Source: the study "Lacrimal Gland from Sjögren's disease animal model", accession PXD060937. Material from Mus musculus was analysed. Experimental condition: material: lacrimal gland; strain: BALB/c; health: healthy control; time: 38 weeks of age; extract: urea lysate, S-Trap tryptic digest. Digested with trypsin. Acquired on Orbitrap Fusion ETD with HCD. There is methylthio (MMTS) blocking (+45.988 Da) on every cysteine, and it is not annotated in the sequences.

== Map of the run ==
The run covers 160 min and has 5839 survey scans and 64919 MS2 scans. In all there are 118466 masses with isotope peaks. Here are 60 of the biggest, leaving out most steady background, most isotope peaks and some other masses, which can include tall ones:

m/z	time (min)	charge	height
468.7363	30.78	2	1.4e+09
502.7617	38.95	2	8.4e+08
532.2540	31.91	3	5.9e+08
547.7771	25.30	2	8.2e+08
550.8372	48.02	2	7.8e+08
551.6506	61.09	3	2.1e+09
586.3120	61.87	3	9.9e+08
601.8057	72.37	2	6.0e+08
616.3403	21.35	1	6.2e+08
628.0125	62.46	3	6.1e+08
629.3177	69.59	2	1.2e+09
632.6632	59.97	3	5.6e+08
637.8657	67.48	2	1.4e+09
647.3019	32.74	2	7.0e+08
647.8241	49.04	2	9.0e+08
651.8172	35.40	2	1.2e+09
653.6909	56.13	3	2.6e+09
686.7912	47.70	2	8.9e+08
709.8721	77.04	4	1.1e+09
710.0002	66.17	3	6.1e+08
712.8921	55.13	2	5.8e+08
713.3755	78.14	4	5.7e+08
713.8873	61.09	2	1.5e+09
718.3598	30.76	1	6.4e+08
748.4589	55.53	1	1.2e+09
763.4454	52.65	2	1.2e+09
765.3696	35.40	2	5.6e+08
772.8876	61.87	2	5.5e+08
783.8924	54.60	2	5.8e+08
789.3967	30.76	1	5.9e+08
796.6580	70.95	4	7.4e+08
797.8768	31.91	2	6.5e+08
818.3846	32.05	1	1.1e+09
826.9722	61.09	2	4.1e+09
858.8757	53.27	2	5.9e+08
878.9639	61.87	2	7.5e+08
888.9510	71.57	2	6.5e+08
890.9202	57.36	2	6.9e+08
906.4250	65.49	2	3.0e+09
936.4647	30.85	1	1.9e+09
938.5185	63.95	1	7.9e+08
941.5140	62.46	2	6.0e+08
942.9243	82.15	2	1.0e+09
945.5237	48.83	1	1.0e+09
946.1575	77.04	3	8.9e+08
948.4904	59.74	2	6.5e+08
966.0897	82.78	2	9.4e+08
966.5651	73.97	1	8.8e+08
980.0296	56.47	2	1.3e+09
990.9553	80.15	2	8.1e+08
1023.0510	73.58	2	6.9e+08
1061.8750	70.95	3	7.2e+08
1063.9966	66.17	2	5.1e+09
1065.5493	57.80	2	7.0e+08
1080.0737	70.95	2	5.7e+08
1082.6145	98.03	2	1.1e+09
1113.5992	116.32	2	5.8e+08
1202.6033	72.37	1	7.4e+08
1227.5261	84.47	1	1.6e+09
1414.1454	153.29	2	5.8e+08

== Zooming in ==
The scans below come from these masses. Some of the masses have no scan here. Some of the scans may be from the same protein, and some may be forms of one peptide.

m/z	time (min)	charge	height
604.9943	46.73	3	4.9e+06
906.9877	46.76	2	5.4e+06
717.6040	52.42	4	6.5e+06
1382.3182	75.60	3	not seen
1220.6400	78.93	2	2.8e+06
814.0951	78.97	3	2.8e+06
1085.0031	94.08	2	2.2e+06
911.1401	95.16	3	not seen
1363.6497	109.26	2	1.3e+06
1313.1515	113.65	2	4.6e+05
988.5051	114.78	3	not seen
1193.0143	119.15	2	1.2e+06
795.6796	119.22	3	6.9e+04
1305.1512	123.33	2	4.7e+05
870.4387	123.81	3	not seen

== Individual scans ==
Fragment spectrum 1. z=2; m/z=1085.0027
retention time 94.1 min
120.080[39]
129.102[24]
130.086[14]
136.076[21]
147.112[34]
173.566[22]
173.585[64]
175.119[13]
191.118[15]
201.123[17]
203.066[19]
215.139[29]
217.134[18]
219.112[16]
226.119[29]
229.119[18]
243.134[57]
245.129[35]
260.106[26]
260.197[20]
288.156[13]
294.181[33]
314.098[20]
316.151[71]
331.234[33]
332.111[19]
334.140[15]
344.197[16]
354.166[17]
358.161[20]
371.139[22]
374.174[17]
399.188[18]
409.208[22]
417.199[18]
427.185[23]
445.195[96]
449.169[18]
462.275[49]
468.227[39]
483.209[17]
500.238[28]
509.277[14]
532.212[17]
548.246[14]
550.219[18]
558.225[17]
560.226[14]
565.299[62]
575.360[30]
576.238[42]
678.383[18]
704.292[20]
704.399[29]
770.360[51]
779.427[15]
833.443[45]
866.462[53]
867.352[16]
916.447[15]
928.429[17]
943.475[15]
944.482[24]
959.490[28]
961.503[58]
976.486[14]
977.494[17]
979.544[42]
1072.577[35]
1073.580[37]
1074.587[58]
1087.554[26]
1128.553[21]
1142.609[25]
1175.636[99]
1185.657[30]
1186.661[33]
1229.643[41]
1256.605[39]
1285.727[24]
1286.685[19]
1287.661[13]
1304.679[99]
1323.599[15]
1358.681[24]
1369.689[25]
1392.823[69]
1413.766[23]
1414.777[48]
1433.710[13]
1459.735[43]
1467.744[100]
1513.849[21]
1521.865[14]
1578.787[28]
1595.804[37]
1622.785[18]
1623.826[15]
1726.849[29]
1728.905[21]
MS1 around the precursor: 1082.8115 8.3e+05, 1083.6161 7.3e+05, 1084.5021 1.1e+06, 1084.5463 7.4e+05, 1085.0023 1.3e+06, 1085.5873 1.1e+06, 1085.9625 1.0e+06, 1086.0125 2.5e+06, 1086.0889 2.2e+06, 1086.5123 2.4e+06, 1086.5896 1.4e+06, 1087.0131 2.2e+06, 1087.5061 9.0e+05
Fragment matches: none made
Putative peptide: no peptide assigned

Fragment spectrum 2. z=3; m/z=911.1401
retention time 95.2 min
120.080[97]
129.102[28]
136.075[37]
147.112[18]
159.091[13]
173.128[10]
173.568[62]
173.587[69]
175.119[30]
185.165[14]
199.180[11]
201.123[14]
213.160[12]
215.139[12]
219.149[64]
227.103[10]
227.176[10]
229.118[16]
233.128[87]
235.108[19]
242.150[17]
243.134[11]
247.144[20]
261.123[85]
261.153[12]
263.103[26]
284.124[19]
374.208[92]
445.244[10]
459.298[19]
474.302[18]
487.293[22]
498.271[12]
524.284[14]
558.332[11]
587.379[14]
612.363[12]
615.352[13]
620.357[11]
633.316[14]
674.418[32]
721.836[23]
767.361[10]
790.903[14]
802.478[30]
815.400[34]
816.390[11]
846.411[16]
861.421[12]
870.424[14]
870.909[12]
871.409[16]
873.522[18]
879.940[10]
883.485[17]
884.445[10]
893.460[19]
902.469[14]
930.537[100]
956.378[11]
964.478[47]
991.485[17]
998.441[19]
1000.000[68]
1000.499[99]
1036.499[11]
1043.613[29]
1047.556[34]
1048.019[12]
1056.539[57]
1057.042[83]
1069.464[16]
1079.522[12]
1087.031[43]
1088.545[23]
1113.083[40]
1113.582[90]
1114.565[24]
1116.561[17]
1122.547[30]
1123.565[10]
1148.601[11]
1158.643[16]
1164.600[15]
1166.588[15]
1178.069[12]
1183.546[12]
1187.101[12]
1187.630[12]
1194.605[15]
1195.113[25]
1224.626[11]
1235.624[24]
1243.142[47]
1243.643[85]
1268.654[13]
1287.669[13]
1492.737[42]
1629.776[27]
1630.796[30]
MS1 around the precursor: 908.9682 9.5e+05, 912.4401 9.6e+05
Fragment matches:
120.080  F immonium
136.075  Y immonium
175.119  y(1)
219.149  a(2)
242.150  IAG internal
247.144  b(2)
374.208  PYL internal
474.302  y(4)
487.293  PYLI internal
558.332  PYLIA internal
587.379  y(5)
615.352  PYLIAG internal
620.357  b(11)(2+)
674.418  y(6)
802.478  y(7)
815.400  y(15)(2+)
870.424  y(16)-H2O(2+)
870.909  y(16)-NH3(2+)
871.409  y(16)-NH3(2+) iso1
873.522  y(8)
930.537  y(9)
964.478  y(18)(2+)
991.485  y(19)-NH3(2+)
1000.000  y(19)(2+)
1000.499  y(19)(2+) iso1
1043.613  y(10)
1048.019  y(20)-NH3(2+)
1056.539  y(20)(2+)
1057.042  y(20)(2+) iso1
1113.083  y(21)(2+)
1113.582  y(21)(2+) iso1
1158.643  y(11)
1194.605  y(22)(2+)
1195.113  y(22)(2+) iso1
1243.142  y(23)(2+)
1243.643  y(23)(2+) iso1
1492.737  y(14)
1629.776  y(15)
Putative peptide: FVPYLIAGIQHGCQDIGAQSLSVLR
Assignment confidence: 0.99
Source protein: Inosine-5'-monophosphate dehydrogenase 1 (Impdh1, P50096)

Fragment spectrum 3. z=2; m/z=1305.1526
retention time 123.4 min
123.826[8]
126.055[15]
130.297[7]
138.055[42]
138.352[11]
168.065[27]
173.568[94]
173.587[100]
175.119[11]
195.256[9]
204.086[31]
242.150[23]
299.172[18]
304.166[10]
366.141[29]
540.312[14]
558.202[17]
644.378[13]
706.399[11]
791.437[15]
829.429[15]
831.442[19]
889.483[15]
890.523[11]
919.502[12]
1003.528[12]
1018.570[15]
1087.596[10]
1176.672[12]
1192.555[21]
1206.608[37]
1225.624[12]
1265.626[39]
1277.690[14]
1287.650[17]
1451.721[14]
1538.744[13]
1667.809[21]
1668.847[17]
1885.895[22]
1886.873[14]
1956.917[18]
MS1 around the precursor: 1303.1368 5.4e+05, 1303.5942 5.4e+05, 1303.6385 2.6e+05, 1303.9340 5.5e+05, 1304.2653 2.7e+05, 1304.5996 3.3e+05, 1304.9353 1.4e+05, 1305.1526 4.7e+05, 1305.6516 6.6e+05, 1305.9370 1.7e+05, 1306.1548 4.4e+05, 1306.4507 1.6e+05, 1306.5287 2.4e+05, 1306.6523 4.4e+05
Fragment matches:
175.119  y(1)
242.150  b(2)
299.172  QLG internal
304.166  y(2)
540.312  b(5)
644.378  y(5)
1003.528  y(8)
1265.626  y(10)
1451.721  y(12)
1538.744  y(13)
1667.809  y(14)
1885.895  y(16)
1956.917  y(17)
Putative peptide: LQLGQLASMESSVFDDMINLLER
Assignment confidence: 0.99
Source protein: RAD50-interacting protein 1 (Rint1, Q8BZ36)

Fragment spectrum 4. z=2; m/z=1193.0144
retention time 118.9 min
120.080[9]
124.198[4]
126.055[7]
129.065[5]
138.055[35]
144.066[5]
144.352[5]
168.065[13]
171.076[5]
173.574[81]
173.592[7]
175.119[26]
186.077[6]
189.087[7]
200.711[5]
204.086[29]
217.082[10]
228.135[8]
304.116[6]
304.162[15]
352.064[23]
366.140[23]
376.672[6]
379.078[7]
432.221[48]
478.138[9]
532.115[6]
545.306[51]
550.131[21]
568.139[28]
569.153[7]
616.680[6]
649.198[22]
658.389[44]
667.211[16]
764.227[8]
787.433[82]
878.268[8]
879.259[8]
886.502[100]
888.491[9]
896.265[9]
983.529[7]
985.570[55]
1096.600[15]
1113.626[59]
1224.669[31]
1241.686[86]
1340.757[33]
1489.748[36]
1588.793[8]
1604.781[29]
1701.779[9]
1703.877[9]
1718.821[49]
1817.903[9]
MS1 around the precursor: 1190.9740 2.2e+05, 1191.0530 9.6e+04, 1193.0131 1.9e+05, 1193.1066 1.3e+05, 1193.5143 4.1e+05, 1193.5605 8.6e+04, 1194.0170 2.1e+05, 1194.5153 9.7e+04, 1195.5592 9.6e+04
Fragment matches:
175.119  y(1)
189.087  a(2)
217.082  b(2)
228.135  VQ internal
304.116  b(3)
304.162  y(2)
352.064  DSC internal
432.221  y(3)
545.306  y(4)
550.131  b(5)-H2O
568.139  b(5)
649.198  b(6)-H2O
658.389  y(5)
667.211  b(6)
764.227  b(7)-NH3
787.433  y(6)
878.268  b(8)-H2O
879.259  b(8)-NH3
886.502  y(7)
985.570  y(8)
1096.600  y(9)-NH3
1113.626  y(9)
1224.669  y(10)-NH3
1241.686  y(10)
1340.757  y(11)
1489.748  y(12)
1604.781  y(13)
1718.821  y(14)
1817.903  y(15)
Putative peptide: TDSCDVNDCVQQVVELLQER
Assignment confidence: 0.99
Source protein: Bifunctional 3'-phosphoadenosine 5'-phosphosulfate synthase 1 (Papss1, Q60967)

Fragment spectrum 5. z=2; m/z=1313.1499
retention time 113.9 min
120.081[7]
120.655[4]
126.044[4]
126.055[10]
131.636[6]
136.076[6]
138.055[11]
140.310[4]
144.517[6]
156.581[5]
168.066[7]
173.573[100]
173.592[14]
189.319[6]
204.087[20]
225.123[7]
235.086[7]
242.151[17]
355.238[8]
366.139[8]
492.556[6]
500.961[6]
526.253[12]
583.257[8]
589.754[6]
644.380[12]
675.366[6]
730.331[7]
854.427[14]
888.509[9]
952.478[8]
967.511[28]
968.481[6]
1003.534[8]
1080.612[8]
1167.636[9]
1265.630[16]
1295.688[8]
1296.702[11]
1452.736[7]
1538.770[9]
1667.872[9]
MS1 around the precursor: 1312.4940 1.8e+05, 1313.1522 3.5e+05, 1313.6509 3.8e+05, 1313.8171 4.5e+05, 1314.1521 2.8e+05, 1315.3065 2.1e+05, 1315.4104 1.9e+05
Compared with scan 3, this peptide measures about 15.99 Da heavier. Recurring here: that scan's b(2), y(5), y(8), y(10) and y(13).
Fragment matches:
120.081  F immonium
225.123  b(2)-NH3
242.151  b(2)
355.238  b(3)
644.380  y(5)
888.509  y(7)
1003.534  y(8)
1265.630  y(10)
1538.770  y(13)
Putative peptide: LQLGQLASM[Oxidation]ESSVFDDMINLLER
Assignment confidence: 0.90
Source protein: RAD50-interacting protein 1 (Rint1, Q8BZ36)

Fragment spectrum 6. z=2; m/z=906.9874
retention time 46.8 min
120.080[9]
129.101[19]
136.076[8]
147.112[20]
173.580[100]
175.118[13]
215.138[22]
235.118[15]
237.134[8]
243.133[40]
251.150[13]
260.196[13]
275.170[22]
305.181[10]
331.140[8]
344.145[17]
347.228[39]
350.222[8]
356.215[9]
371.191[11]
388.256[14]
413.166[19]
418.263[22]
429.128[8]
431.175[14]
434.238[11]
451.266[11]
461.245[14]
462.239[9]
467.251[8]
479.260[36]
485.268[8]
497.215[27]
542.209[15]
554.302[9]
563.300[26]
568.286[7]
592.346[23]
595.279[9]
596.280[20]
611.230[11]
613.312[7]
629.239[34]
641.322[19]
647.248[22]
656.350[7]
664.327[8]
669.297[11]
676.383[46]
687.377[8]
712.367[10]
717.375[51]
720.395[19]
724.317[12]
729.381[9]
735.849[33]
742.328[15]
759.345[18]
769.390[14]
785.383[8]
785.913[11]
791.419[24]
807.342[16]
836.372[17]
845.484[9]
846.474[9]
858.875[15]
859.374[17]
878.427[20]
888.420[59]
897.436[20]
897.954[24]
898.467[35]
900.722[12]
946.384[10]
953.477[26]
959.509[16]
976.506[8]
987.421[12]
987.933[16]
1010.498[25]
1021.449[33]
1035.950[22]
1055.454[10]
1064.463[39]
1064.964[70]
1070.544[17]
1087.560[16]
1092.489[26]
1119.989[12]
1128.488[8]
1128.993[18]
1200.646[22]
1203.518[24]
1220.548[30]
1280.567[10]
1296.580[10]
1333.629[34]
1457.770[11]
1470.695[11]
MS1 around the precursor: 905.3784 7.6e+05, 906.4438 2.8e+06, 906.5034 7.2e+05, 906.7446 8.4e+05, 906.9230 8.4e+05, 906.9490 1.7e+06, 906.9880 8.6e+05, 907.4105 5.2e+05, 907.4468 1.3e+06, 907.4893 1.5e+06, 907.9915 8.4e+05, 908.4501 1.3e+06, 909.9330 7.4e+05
Fragment matches:
129.101  y(1)-H2O
147.112  y(1)
215.138  a(2)
243.133  b(2)
305.181  y(3)
356.215  b(3)
418.263  y(4)
467.251  b(4)-H2O
485.268  b(4)
613.312  b(5)
656.350  y(12)-NH3(2+)
717.375  y(7)
729.381  y(13)(2+)
785.913  y(14)(2+)
845.484  y(8)
898.467  precursor-NH3(2+)
959.509  y(9)
1070.544  y(10)-NH3
1087.560  y(10)
1200.646  y(11)
1457.770  y(13)
Putative peptide: ELIEQLQNKPSDLGTK
Assignment confidence: 0.99
Source protein: Stress-induced-phosphoprotein 1 (Stip1, Q60864)
Probable co-eluting peptide: EIVHIQAGQCGNQIGAK/2 at m/z 906.45, with y(3) 275.170, y(4) 388.256, b(4) 479.260, b(5) 592.346, y(7) 687.377, y(8) 836.372, y(10) 1021.449, y(11) 1092.489, y(12) 1220.548, b(12) 1296.580, y(13) 1333.629, y(14) 1470.695

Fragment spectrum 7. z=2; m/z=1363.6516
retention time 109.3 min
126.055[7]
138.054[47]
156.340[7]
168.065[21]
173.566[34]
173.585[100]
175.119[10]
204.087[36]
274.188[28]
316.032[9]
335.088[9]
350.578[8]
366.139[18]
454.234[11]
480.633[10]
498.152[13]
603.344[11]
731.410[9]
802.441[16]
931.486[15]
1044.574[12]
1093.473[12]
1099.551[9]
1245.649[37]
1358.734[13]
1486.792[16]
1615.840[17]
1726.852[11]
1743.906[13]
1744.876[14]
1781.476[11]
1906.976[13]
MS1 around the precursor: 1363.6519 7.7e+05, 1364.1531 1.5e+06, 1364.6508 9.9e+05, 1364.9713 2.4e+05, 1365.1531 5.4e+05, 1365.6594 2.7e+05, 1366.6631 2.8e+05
Fragment matches:
175.119  y(1)
274.188  y(2)
335.088  CGQ internal
498.152  b(4)
603.344  y(5)
731.410  y(6)
802.441  y(7)
931.486  y(8)
1044.574  y(9)
1093.473  b(9)-H2O
1245.649  y(11)
1358.734  y(12)
1486.792  y(13)
1615.840  y(14)
1726.852  y(15)-NH3
1743.906  y(15)
Putative peptide: YCGQLQMIQEQISNLEAQITDVR
Assignment confidence: 0.99
Source protein: Keratin, type I cytoskeletal 9 (KRT9, P35527, Homo sapiens) (or a close relative), a common contaminant

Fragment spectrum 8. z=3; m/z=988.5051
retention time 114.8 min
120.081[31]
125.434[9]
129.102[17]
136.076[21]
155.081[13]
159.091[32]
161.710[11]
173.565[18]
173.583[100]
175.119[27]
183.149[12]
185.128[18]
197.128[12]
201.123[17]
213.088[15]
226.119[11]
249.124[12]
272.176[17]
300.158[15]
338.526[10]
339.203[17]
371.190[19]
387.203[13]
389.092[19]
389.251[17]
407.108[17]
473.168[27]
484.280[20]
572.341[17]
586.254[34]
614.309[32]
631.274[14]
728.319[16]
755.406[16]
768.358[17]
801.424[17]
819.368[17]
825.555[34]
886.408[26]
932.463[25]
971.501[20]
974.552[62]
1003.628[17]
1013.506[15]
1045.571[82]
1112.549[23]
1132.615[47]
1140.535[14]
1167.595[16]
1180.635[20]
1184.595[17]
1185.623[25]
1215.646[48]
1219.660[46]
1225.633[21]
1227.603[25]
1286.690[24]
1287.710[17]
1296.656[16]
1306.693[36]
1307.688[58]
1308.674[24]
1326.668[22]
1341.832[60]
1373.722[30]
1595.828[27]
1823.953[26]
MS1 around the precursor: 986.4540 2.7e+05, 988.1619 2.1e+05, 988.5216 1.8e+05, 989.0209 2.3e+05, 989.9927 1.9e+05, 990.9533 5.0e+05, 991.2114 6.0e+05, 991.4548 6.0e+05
Fragment matches:
159.091  W immonium
175.119  y(1)
272.176  a(2)
387.203  b(3)
389.251  y(3)
825.555  y(7)
974.552  y(8)
1132.615  y(10)
1219.660  y(11)
1227.603  b(11)
1306.693  y(12)
1307.688  y(12) iso1
1326.668  b(12)
Putative peptide: WLSLPSQSEQAVMSLSSSACPLLLTLR
Assignment confidence: 0.90
Source protein: RAD50-interacting protein 1 (Rint1, Q8BZ36)

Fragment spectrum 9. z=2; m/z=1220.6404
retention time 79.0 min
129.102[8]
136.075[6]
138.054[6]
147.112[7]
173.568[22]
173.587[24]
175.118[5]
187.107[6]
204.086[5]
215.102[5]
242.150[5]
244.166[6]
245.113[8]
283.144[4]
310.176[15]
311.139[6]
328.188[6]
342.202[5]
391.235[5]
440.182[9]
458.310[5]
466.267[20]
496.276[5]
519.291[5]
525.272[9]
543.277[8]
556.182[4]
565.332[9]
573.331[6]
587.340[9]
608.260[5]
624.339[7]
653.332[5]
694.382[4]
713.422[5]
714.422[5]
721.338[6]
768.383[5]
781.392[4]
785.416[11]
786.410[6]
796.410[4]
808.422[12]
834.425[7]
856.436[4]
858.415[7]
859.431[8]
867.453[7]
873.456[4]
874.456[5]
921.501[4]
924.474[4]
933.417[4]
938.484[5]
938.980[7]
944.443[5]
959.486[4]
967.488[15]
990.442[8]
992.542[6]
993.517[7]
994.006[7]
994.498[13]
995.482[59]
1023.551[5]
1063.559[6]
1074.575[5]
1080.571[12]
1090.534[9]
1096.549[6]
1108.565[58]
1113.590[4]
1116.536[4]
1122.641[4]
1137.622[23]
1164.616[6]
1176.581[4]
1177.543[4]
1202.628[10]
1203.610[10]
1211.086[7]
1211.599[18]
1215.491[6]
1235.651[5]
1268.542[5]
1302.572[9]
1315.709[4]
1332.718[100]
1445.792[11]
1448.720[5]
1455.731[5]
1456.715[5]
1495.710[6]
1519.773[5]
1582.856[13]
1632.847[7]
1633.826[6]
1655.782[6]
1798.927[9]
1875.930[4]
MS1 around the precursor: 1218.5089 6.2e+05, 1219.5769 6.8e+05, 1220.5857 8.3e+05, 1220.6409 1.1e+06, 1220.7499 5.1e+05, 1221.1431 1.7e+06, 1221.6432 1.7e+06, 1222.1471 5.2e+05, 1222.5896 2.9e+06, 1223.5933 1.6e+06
Fragment matches:
129.102  y(1)-H2O
136.075  Y immonium
147.112  y(1)
187.107  a(2)
215.102  b(2)
242.150  LQ internal
310.176  y(2)
328.188  b(3)
391.235  y(3)-H2O
466.267  y(4)
525.272  b(5)-H2O
543.277  b(5)
565.332  y(5)
624.339  b(6)-H2O
694.382  y(6)
808.422  y(7)
858.415  b(8)
921.501  y(8)
938.484  b(18)(2+)
938.980  b(18)(2+) iso1
967.488  a(9)
992.542  y(9)
995.482  b(9)
1063.559  y(10)
1080.571  a(10)
1090.534  b(10)-H2O
1108.565  b(10)
1113.590  y(21)(2+)
1164.616  y(11)
1235.651  y(12)
1315.709  y(13)-NH3
1332.718  y(13)
1445.792  y(14)
1448.720  b(14)
1519.773  b(15)
1582.856  y(15)
1632.847  b(16)
1798.927  y(17)
1875.930  b(18)
Putative peptide: DVLQSVSEHIPATAALNEVGVYK
Assignment confidence: 0.99
Source protein: RAD50-interacting protein 1 (Rint1, Q8BZ36)

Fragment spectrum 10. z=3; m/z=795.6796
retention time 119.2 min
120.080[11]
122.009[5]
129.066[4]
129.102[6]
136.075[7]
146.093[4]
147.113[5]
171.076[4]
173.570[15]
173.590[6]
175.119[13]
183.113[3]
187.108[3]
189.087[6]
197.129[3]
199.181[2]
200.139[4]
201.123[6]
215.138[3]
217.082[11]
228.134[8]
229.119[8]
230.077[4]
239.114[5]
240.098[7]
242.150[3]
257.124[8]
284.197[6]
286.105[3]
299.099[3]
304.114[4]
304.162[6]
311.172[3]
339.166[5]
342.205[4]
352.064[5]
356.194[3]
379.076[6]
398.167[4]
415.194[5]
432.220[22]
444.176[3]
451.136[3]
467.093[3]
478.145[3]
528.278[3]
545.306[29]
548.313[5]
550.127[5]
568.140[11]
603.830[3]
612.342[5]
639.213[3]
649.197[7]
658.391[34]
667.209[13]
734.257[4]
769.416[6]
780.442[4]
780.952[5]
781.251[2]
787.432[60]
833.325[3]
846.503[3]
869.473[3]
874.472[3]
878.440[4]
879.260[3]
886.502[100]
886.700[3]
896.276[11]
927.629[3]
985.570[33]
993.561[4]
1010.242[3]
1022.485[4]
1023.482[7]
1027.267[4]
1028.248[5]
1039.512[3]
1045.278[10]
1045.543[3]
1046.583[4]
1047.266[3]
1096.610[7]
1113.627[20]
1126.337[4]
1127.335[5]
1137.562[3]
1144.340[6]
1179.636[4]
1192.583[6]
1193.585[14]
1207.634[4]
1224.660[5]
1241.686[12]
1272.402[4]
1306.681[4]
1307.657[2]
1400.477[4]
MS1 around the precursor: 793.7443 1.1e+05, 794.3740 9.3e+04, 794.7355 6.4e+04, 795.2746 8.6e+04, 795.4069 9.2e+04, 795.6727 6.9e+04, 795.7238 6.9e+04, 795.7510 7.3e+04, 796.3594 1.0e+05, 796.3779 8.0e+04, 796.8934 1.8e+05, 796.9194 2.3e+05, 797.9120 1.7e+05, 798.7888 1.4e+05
The same neutral mass as scan 4, in a different charge state and at about the same time. Recurring here: scan 4's y(3), y(4), y(5), y(6), y(7), y(8), y(9) and y(10).
Fragment matches:
175.119  y(1)
189.087  a(2)
200.139  VQ-CO internal
201.123  VE-CO internal
217.082  b(2)
228.134  VQ internal
229.119  VE internal
230.077  ND internal
242.150  LQ internal
257.124  QQ internal
286.105  b(3)-H2O
304.114  b(3)
304.162  y(2)
342.205  VEL internal
352.064  DSC internal
356.194  VQQ internal
379.076  NDC internal
415.194  y(3)-NH3
432.220  y(3)
444.176  DVND internal
451.136  SCDV internal
467.093  DSCD internal
478.145  CDVN internal
528.278  y(4)-NH3
545.306  y(4)
548.313  y(9)-H2O(2+)
550.127  b(5)-H2O
568.140  b(5)
612.342  y(10)-H2O(2+)
639.213  a(6)
649.197  b(6)-H2O
658.391  y(5)
667.209  b(6)
769.416  y(6)-H2O
781.251  b(7)
787.432  y(6)
869.473  y(7)-NH3
879.260  b(8)-NH3
886.502  y(7)
896.276  b(8)
985.570  y(8)
1027.267  b(9)-H2O
1028.248  b(9)-NH3
1045.278  b(9)
1096.610  y(9)-NH3
1113.627  y(9)
1126.337  b(10)-H2O
1127.335  b(10)-H2O iso1
1144.340  b(10)
1224.660  y(10)-NH3
1241.686  y(10)
1272.402  b(11)
Putative peptide: TDSCDVNDCVQQVVELLQER
Assignment confidence: 0.99
Source protein: Bifunctional 3'-phosphoadenosine 5'-phosphosulfate synthase 1 (Papss1, Q60967)

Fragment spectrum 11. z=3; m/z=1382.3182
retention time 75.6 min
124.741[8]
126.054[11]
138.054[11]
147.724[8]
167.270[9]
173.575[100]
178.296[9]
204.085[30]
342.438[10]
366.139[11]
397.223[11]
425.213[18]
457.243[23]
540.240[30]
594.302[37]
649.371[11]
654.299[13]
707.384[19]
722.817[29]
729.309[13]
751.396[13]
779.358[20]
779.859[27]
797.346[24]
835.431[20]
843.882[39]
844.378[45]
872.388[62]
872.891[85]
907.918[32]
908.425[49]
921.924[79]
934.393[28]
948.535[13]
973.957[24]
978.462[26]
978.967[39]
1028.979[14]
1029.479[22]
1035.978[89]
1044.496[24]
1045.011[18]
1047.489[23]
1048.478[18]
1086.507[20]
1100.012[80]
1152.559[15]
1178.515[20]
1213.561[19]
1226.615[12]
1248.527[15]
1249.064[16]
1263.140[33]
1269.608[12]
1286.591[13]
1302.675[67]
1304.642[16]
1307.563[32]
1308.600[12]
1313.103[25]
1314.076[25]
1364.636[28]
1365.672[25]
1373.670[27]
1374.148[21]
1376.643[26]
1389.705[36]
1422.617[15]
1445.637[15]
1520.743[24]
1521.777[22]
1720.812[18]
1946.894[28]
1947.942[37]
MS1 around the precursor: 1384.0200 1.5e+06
Fragment matches:
425.213  b(4)
457.243  y(3)
540.240  b(5)
594.302  y(4)
654.299  b(11)(2+)
707.384  y(5)
722.817  b(12)(2+)
779.358  b(13)(2+)
779.859  b(13)(2+) iso1
797.346  b(7)
835.431  y(6)
843.882  b(14)(2+)
844.378  b(14)(2+) iso1
872.388  b(15)(2+)
872.891  b(15)(2+) iso1
921.924  b(16)(2+)
934.393  b(8)
948.535  y(7)
973.957  y(16)(2+)
978.462  b(17)(2+)
978.967  b(17)(2+) iso1
1028.979  y(17)-H2O(2+)
1029.479  b(9)-H2O
1035.978  b(18)(2+)
1047.489  b(9)
1086.507  y(18)-H2O(2+)
1100.012  b(19)(2+)
1178.515  b(10)
1286.591  y(32)(3+)
1302.675  y(10)
1307.563  b(11)
1313.103  b(23)(2+)
1376.643  precursor-NH3(3+)
1389.705  y(11)
1520.743  y(12)
1720.812  y(14)
1946.894  y(16)
Putative peptide: STVHDQEHIMEHLEGVIDQPEAEMSPQELQLHYFK
Assignment confidence: 0.99
Source protein: Multiple coagulation factor deficiency protein 2 homolog (Mcfd2, Q8K5B2)

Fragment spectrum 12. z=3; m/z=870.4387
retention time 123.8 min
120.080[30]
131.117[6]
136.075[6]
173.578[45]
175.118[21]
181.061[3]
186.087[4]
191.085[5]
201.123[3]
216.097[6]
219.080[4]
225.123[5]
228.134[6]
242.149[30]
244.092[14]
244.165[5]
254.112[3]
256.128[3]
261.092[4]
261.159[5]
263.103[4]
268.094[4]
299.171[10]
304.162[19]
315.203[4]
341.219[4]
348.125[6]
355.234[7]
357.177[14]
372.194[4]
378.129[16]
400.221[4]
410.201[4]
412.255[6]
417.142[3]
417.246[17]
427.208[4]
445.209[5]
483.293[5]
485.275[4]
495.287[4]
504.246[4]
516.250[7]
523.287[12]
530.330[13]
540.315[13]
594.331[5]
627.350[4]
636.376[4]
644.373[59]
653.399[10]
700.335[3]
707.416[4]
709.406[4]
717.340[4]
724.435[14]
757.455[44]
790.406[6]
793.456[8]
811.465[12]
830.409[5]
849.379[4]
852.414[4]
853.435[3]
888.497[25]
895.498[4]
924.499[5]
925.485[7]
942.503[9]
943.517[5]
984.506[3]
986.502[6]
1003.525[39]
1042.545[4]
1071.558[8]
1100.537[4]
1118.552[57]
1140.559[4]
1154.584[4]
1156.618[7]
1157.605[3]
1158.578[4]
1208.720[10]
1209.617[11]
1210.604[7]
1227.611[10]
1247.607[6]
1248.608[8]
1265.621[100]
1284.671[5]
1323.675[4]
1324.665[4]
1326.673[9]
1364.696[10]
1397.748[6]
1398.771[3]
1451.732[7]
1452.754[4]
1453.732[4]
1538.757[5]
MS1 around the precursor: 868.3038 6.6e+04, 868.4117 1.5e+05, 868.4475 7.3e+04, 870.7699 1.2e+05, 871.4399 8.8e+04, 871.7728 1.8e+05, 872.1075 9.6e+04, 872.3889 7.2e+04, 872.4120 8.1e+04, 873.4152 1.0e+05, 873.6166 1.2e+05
Same neutral mass as scan 3, in a different charge state and at about the same time. Shared peaks include scan 3's b(5), y(1), y(2), y(5), y(8), y(10), y(12) and y(13).
Fragment matches:
120.080  F immonium
175.118  y(1)
186.087  GQ internal
191.085  SM-CO internal
219.080  SM internal
225.123  b(2)-NH3
228.134  IN internal
242.149  b(2)
261.092  ME internal
263.103  FD internal
299.171  QLG internal
304.162  y(2)
341.219  INL internal
348.125  SME internal
355.234  b(3)
378.129  FDD internal
400.221  y(3)-NH3
412.255  b(4)
417.246  y(3)
523.287  b(5)-NH3
530.330  y(4)
540.315  b(5)
627.350  y(5)-NH3
636.376  b(6)-NH3
644.373  y(5)
653.399  b(6)
707.416  b(7)-NH3
724.435  b(7)
757.455  y(6)
793.456  b(8)-H2O
811.465  b(8)
888.497  y(7)
924.499  b(9)-H2O
925.485  b(9)-NH3
942.503  b(9)
986.502  y(8)-NH3
1003.525  y(8)
1071.558  b(10)
1100.537  y(9)-H2O
1118.552  y(9)
1158.578  b(11)
1227.611  b(12)-H2O
1247.607  y(10)-H2O
1248.608  y(22)(2+)
1265.621  y(10)
1326.673  b(13)-H2O
1364.696  y(11)
1451.732  y(12)
1538.757  y(13)
Putative peptide: LQLGQLASMESSVFDDMINLLER
Assignment confidence: 0.99
Source protein: RAD50-interacting protein 1 (Rint1, Q8BZ36)

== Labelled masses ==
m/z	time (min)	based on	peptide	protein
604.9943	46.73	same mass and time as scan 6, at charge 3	ELIEQLQNKPSDLGTK	Stip1
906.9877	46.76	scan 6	ELIEQLQNKPSDLGTK	Stip1
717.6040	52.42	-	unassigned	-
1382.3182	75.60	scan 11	STVHDQEHIMEHLEGVIDQPEAEMSPQELQLHYFK	Mcfd2
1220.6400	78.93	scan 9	DVLQSVSEHIPATAALNEVGVYK	Rint1
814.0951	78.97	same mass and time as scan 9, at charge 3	DVLQSVSEHIPATAALNEVGVYK	Rint1
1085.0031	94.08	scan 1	unassigned	-
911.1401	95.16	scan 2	FVPYLIAGIQHGCQDIGAQSLSVLR	Impdh1
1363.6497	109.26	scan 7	YCGQLQMIQEQISNLEAQITDVR	KRT9 of Homo sapiens (or a close relative), a contaminant
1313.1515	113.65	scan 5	LQLGQLASM[Oxidation]ESSVFDDMINLLER	Rint1
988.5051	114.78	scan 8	WLSLPSQSEQAVMSLSSSACPLLLTLR	Rint1
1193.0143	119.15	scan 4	TDSCDVNDCVQQVVELLQER	Papss1
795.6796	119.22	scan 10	TDSCDVNDCVQQVVELLQER	Papss1
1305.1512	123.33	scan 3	LQLGQLASMESSVFDDMINLLER	Rint1
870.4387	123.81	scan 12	LQLGQLASMESSVFDDMINLLER	Rint1

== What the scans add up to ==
- Scans 3, 5, 8, 9 and 12: 3 peptides of RAD50-interacting protein 1 (Rint1, Q8BZ36). These scans cover residues 579-601, 630-656 and 749-771 of its 792 residues.